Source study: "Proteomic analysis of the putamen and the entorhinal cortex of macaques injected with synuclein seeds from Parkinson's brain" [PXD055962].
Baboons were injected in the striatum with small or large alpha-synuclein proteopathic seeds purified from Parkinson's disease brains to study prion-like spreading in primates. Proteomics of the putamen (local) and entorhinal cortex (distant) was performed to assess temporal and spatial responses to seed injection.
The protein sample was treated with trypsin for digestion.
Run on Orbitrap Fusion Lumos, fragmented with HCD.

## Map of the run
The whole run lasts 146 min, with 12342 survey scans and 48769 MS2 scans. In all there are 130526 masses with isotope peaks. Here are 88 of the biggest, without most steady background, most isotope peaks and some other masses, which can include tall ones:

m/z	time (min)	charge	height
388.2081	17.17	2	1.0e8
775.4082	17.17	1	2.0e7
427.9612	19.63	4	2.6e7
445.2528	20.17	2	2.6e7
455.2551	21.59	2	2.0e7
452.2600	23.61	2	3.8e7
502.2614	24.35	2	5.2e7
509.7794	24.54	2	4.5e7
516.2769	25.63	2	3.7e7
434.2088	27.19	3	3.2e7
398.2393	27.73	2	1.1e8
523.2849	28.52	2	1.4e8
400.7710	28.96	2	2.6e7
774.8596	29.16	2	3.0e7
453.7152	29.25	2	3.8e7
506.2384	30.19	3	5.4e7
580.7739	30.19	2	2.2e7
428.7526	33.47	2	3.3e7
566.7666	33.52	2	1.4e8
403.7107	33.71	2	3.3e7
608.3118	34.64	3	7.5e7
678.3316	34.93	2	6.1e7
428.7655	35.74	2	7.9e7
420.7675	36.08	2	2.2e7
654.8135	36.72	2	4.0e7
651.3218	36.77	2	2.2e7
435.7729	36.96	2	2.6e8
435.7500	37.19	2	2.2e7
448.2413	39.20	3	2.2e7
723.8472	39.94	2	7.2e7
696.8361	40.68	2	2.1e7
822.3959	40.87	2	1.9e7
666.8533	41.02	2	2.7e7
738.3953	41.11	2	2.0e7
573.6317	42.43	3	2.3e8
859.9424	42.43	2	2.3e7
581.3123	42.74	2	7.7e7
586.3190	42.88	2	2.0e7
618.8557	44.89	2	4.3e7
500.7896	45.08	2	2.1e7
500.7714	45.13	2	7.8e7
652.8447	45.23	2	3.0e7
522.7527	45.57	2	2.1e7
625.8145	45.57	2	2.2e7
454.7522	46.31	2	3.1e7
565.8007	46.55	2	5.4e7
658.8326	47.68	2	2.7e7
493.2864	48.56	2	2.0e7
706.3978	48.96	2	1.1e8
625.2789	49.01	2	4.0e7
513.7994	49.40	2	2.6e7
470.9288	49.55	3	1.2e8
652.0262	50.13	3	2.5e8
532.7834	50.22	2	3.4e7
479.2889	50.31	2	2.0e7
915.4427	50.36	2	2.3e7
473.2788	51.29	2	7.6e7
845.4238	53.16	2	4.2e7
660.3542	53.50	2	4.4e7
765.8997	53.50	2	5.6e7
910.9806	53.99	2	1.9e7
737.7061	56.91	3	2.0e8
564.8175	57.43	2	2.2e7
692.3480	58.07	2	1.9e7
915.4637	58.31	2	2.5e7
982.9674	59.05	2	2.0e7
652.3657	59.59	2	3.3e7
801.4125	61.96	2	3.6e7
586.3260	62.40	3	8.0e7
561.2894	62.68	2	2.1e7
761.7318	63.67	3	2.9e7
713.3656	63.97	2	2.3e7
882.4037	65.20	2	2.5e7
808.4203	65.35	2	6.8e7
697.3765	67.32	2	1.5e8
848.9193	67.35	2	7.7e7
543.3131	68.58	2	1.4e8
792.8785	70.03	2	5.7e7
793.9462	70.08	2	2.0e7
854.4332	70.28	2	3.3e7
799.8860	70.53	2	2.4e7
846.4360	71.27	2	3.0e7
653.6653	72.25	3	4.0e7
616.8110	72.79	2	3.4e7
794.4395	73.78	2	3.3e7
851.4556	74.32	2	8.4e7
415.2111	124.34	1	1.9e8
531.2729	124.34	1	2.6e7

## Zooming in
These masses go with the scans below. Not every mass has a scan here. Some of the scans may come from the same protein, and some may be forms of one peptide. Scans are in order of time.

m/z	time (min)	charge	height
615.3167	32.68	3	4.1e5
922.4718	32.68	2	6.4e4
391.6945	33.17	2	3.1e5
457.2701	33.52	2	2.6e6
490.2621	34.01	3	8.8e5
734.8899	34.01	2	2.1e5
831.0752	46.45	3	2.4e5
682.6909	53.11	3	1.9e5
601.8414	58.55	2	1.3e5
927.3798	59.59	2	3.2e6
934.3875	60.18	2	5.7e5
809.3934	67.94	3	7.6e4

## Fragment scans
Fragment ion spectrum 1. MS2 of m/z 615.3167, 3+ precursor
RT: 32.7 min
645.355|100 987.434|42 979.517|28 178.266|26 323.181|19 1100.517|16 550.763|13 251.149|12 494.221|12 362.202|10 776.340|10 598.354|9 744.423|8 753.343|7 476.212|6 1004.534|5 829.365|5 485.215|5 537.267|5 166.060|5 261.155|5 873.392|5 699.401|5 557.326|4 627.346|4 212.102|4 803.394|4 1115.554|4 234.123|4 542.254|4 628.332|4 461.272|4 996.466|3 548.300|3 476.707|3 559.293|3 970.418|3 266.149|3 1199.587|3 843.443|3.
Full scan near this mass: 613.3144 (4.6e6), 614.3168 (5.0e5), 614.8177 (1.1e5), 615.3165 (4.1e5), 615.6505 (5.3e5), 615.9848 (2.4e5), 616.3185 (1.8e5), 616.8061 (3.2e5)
Explained peaks: 261.155 = y2 | 362.202 = y3 | 461.272 = y4 | 548.300 = y5 | 645.355 = y6 | 323.181 = y6++ | 744.423 = y7 | 843.443 = y16++ | 776.340 = b8 | 873.392 = b9 | 987.434 = b10 | 494.221 = b10++ | 1100.517 = b11 | 550.763 = b11++ | 1199.587 = b12 | 627.346 = y6-H2O | 628.332 = y6-NH3 | 485.215 = b10-H2O++ | 542.254 = b11-NH3++ | 212.102 = int. PN
Candidate: GTSGTKEDPNLVPSVTNK
Probability: 0.99
From: Cytochrome c oxidase subunit 5B, mitochondrial (A0A096NGT5, Papio anubis)

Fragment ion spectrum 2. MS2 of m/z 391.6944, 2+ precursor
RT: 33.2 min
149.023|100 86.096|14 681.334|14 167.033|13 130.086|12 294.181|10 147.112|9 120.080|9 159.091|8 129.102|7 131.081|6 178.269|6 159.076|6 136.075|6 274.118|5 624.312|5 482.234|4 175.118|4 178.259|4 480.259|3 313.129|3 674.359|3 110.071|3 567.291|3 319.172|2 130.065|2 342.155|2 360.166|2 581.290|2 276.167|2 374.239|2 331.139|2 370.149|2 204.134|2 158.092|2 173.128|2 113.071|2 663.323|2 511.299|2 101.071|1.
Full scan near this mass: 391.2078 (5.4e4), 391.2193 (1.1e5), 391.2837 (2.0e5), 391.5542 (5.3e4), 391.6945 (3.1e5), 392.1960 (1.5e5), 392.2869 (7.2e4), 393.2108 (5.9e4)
Explained peaks: 147.112 = y1 | 294.181 = y2 | 480.259 = y3 | 567.291 = y4 | 624.312 = y5 | 681.334 = y6 | 159.076 = b2 | 129.102 = y1-H2O | 130.086 = y1-NH3 | 276.167 = y2-H2O | 663.323 = y6-H2O | 131.081 = a2 | 313.129 = int. GSW-H2O | 331.139 = int. GSW | 120.080 = immonium F | 159.091 = immonium W
Candidate: TGGSWFK
Probability: 0.99
From: Sodium/potassium-transporting ATPase subunit beta (ATP1B1, A0A096MRZ6, Papio anubis)

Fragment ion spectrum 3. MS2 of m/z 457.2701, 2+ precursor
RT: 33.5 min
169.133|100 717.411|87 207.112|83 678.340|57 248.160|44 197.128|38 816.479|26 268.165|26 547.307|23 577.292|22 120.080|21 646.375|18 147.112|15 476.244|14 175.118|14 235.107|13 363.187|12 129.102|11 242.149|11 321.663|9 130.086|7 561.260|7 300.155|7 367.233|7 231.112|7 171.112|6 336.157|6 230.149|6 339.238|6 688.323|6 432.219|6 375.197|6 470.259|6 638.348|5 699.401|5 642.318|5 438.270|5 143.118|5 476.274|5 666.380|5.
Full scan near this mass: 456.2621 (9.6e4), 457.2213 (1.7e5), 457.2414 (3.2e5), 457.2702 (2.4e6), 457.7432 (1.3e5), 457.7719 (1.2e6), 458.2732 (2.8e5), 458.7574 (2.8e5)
Explained peaks: 147.112 = y1 | 248.160 = y2 | 363.187 = y3 | 476.274 = y4 | 547.307 = y5 | 646.375 = y6 | 717.411 = y7 | 816.479 = y8 | 197.128 = b2 | 268.165 = b3 | 367.233 = b4 | 438.270 = b5 | 666.380 = b7 | 129.102 = y1-H2O | 130.086 = y1-NH3 | 230.149 = y2-H2O | 699.401 = y7-H2O | 169.133 = a2 | 339.238 = a4 | 143.118 = int. VA-CO | 171.112 = int. VA | 242.149 = int. AVA | 300.155 = int. ALD
Candidate: PVAVALDTK
Probability: 0.99
From: Pyruvate kinase (PKM, A0A096NMM2, Papio anubis)

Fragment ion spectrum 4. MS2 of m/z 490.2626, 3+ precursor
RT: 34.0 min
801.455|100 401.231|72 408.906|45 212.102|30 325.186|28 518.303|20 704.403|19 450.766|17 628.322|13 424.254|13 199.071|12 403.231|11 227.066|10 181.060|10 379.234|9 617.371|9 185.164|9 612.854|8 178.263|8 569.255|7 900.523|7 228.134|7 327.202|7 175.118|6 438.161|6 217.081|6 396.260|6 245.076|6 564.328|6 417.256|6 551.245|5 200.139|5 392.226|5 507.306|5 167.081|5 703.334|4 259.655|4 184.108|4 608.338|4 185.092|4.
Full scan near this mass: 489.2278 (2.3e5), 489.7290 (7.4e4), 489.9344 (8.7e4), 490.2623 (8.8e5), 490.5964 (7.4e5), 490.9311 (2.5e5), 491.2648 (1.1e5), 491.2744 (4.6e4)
Explained peaks: 175.118 = y1 | 417.256 = y3 | 518.303 = y4 | 259.655 = y4++ | 617.371 = y5 | 704.403 = y6 | 801.455 = y7 | 401.231 = y7++ | 900.523 = y8 | 450.766 = y8++ | 507.306 = y9++ | 564.328 = y10++ | 612.854 = y11++ | 408.906 = y11+++ | 245.076 = b2 | 569.255 = b5 | 392.226 = y7-H2O++ | 227.066 = b2-H2O | 438.161 = b4-H2O | 551.245 = b5-H2O | 217.081 = a2 | 167.081 = int. PS-H2O | 184.108 = int. PN-CO | 185.092 = int. PS | 200.139 = int. NL-CO | 212.102 = int. PN | 228.134 = int. NL | 325.186 = int. PNL | 327.202 = int. NLV | 424.254 = int. PNLV | 608.338 = int. PNLVPS
Candidate: EDPNLVPSVTNKR
Probability: 0.99
From: Cytochrome c oxidase subunit 5B, mitochondrial (A0A096NGT5, Papio anubis)

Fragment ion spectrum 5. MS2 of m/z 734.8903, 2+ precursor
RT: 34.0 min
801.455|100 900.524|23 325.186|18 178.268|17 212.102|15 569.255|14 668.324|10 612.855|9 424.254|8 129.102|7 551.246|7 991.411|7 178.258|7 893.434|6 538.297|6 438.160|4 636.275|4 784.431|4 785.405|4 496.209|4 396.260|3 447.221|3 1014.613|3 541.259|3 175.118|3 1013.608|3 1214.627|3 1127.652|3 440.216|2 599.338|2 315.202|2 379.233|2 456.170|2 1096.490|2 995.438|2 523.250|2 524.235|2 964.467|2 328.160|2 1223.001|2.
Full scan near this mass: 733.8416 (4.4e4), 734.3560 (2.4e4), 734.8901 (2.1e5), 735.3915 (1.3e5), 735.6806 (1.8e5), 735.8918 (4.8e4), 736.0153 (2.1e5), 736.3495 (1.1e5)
Same neutral mass as scan 4, at another charge and at about the same time. Shared peaks include scan 4's b5, y1, y7, y8 and y11++.
Explained peaks: 175.118 = y1 | 801.455 = y7 | 900.524 = y8 | 1013.608 = y9 | 1127.652 = y10 | 612.855 = y11++ | 456.170 = b4 | 569.255 = b5 | 668.324 = b6 | 784.431 = y7-NH3 | 438.160 = b4-H2O | 551.246 = b5-H2O | 541.259 = a5 | 212.102 = int. PN | 325.186 = int. PNL | 424.254 = int. PNLV | 440.216 = int. DPNL | 1014.613 = y9 iso1
Candidate: EDPNLVPSVTNKR
Probability: 0.99
From: Cytochrome c oxidase subunit 5B, mitochondrial (A0A096NGT5, Papio anubis)

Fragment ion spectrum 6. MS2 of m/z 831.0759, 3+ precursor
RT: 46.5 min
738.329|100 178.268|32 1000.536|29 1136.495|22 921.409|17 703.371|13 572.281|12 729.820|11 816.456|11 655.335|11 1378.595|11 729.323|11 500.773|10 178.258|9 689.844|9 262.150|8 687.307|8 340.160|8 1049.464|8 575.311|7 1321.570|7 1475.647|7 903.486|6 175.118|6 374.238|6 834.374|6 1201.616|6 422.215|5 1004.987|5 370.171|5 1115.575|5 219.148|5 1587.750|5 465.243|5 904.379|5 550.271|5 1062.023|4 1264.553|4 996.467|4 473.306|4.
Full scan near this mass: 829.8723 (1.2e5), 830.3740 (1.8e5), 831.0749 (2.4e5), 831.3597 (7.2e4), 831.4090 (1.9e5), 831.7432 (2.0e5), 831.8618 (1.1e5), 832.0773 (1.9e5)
Explained peaks: 175.118 = y1 | 262.150 = y2 | 575.311 = y5 | 703.371 = y6 | 816.456 = y7 | 903.486 = y8 | 1000.536 = y9 | 500.773 = y9++ | 1201.616 = y11 | 1587.750 = y14 | 1004.987 = y19++ | 370.171 = b5 | 996.467 = y19-NH3++ | 465.243 = b6-H2O | 572.281 = b13-H2O++ | 422.215 = int. GHVQ
Candidate: SGGPALGAGHVQEESNPSLQALESR
Probability: 0.90
From: Aminoacyl tRNA synthase complex-interacting multifunctional protein 2 (AIMP2, A0A096MR15, Papio anubis)
Probable second peptide in the scan: GEPGGQSQSFDFYSR, 2+, precursor 831.36. Ions: 687.307 = y5 | 834.374 = y6 | 921.409 = y7 | 1049.464 = y8 | 1136.495 = y9 | 1264.553 = y10 | 1321.570 = y11 | 1378.595 = y12 | 1475.647 = y13

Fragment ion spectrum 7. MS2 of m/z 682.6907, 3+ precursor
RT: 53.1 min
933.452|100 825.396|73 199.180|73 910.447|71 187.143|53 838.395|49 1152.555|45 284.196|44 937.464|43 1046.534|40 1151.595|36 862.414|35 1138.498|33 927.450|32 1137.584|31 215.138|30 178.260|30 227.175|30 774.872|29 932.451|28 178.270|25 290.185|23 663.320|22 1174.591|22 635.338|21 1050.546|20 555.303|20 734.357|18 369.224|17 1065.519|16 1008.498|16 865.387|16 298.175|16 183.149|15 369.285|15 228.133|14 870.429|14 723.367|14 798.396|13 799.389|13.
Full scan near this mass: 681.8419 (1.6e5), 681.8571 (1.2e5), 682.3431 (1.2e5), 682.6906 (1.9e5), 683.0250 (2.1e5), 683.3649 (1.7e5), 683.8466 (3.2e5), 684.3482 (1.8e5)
Explained peaks: 663.320 = y5 | 734.357 = y6 | 862.414 = y7 | 933.452 = y8 | 1046.534 = y9 | 1174.591 = y10 | 774.872 = y14++ | 825.396 = y15++ | 910.447 = y17++ | 227.175 = b2 | 284.196 = b3 | 199.180 = a2
Candidate: LLGLTGSTEQIAQATHSYR
Probability: 0.99
From: Thymidine phosphorylase (A0A8I5NIS4, Papio anubis)
Probable second peptide in the scan: TLTIVDTGIGM[Oxidation]TK, 2+, precursor 683.37. Ions: 215.138 = b2 | 723.367 = y7 | 838.395 = y8 | 937.464 = y9 | 1050.546 = y10 | 1151.595 = y11

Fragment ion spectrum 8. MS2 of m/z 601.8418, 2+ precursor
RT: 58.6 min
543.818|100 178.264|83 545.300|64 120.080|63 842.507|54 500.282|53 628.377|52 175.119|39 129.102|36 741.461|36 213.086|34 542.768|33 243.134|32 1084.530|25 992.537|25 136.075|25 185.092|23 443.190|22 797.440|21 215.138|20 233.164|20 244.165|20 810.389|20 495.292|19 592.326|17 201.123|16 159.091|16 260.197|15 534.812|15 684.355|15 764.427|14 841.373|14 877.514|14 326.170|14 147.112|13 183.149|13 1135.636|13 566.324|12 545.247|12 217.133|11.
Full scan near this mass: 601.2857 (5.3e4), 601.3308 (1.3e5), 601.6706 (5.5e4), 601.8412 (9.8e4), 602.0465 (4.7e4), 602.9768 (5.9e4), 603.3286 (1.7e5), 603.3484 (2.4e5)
Explained peaks: 147.112 = y1 | 260.197 = y2 | 764.427 = y6 | 877.514 = y7 | 992.537 = y8 | 545.300 = y9++ | 326.170 = b3 | 129.102 = y1-H2O | 183.149 = a2 | 136.075 = immonium Y
Candidate: LPDINVYQLK
Probability: 0.99
From: Histone-lysine N-methyltransferase SMYD3 (SMYD3, A0A096MSY7, Papio anubis)

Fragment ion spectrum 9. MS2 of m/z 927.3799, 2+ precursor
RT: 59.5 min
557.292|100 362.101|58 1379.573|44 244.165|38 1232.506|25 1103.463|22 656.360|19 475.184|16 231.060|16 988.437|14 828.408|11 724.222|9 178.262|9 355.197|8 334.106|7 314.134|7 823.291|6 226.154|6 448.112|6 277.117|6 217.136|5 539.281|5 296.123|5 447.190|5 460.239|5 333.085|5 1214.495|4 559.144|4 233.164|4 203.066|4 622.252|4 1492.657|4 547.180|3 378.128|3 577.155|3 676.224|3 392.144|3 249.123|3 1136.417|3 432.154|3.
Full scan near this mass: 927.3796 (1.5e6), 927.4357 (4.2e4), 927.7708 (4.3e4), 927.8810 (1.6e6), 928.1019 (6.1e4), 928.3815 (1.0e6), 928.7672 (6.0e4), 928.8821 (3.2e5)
Explained peaks: 244.165 = y2 | 460.239 = y4 | 557.292 = y5 | 656.360 = y6 | 828.408 = y8 | 988.437 = y9 | 1103.463 = y10 | 1232.506 = y11 | 1379.573 = y12 | 1492.657 = y13 | 231.060 = b2 | 362.101 = b3 | 475.184 = b4 | 622.252 = b5 | 226.154 = y2-H2O | 355.197 = y3-H2O | 539.281 = y5-H2O | 1214.495 = y11-H2O | 203.066 = a2 | 334.106 = a3 | 447.190 = a4 | 249.123 = int. FE-CO | 277.117 = int. FE | 296.123 = int. PSE-H2O | 314.134 = int. PSE | 333.085 = int. DC[Carbamidomethyl]G | 392.144 = int. FED | 432.154 = int. C[Carbamidomethyl]GDV | 448.112 = int. DC[Carbamidomethyl]GD
Candidate: DDMIFEDC[Carbamidomethyl]GDVPSEPK
Probability: 0.99
From: Sodium/potassium-transporting ATPase subunit beta (ATP1B1, A0A096MRZ6, Papio anubis)

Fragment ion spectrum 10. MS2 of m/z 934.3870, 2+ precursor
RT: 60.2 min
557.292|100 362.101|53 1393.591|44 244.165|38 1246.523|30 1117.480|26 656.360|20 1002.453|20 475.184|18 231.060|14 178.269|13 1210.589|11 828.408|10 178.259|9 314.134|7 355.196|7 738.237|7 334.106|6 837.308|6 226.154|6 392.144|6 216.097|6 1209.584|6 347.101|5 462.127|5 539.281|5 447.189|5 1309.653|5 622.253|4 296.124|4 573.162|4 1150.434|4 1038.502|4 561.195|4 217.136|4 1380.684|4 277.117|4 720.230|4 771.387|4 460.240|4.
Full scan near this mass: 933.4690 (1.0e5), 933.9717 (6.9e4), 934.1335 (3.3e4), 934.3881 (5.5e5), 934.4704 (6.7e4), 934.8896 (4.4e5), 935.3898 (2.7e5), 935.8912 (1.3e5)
Against scan 9, the neutral mass is about 14.01 Da heavier. Recurring here: that scan's b3, b4, b5, y2, y4, y5, y6 and y8. Moved by the same mass: scan 9's y9 to 1002.453, y10 to 1117.480, y11 to 1246.523, y12 to 1393.591.
Explained peaks: 244.165 = y2 | 460.240 = y4 | 557.292 = y5 | 656.360 = y6 | 771.387 = y7 | 828.408 = y8 | 1002.453 = y9 | 1117.480 = y10 | 1246.523 = y11 | 1393.591 = y12 | 231.060 = b2 | 362.101 = b3 | 475.184 = b4 | 622.253 = b5 | 226.154 = y2-H2O | 355.196 = y3-H2O | 539.281 = y5-H2O | 334.106 = a3 | 447.189 = a4 | 277.117 = int. FE | 296.124 = int. PSE-H2O | 314.134 = int. PSE | 347.101 = int. DC[Propionamide]G | 392.144 = int. FED | 462.127 = int. DC[Propionamide]GD
Candidate: DDMIFEDC[Propionamide]GDVPSEPK
Probability: 0.90
From: Sodium/potassium-transporting ATPase subunit beta (ATP1B1, A0A096MRZ6, Papio anubis)

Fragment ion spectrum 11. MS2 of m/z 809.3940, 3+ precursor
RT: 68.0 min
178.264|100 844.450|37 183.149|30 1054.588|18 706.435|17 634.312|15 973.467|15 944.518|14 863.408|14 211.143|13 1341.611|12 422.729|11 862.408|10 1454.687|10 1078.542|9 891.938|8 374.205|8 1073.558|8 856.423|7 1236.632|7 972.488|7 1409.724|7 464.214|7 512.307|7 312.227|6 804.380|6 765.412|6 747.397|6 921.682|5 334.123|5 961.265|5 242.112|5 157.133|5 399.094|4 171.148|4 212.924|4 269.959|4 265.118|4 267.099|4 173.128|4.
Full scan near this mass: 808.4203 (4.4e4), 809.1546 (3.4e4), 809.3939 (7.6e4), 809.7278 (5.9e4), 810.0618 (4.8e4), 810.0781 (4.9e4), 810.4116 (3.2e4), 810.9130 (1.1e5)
Explained peaks: 634.312 = y6 | 747.397 = y7 | 374.205 = y7++ | 844.450 = y8 | 422.729 = y8++ | 1054.588 = y10 | 1409.724 = y13
Candidate: GAEYAPLEEGPEEPLPLGN[Deamidated]TSVR
Probability: 0.55
Also possible: none of these (confidence 0.45)
From: Probable proton-coupled zinc antiporter SLC30A3 (SLC30A3, A0A2I3N9Q5, Papio anubis), if the peptide is right

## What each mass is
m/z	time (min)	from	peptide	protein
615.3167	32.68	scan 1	GTSGTKEDPNLVPSVTNK	Cytochrome c oxidase subunit 5B, mitochondrial (A0A096NGT5)
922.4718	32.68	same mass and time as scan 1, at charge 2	GTSGTKEDPNLVPSVTNK	Cytochrome c oxidase subunit 5B, mitochondrial (A0A096NGT5)
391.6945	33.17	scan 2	TGGSWFK	ATP1B1
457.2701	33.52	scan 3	PVAVALDTK	PKM
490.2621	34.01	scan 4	EDPNLVPSVTNKR	Cytochrome c oxidase subunit 5B, mitochondrial (A0A096NGT5)
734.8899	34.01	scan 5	EDPNLVPSVTNKR	Cytochrome c oxidase subunit 5B, mitochondrial (A0A096NGT5)
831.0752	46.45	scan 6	SGGPALGAGHVQEESNPSLQALESR	AIMP2
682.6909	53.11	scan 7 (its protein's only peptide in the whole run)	LLGLTGSTEQIAQATHSYR	Thymidine phosphorylase (A0A8I5NIS4) (rests on one peptide)
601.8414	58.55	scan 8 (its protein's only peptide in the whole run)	LPDINVYQLK	SMYD3 (rests on one peptide)
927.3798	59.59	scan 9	DDMIFEDC[Carbamidomethyl]GDVPSEPK	ATP1B1
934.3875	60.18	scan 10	DDMIFEDC[Propionamide]GDVPSEPK	ATP1B1
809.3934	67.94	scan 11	GAEYAPLEEGPEEPLPLGN[Deamidated]TSVR (uncertain)	SLC30A3, if the peptide is right

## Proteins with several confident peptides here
- Scans 1, 4 and 5: 2 peptides of Cytochrome c oxidase subunit 5B, mitochondrial (A0A096NGT5, Papio anubis). These scans cover residues 69-87 of its 129 residues.
- Scans 2, 9 and 10: 2 peptides of Sodium/potassium-transporting ATPase subunit beta (ATP1B1, A0A096MRZ6, Papio anubis). These scans cover residues 28-34 and 119-134 of its 303 residues.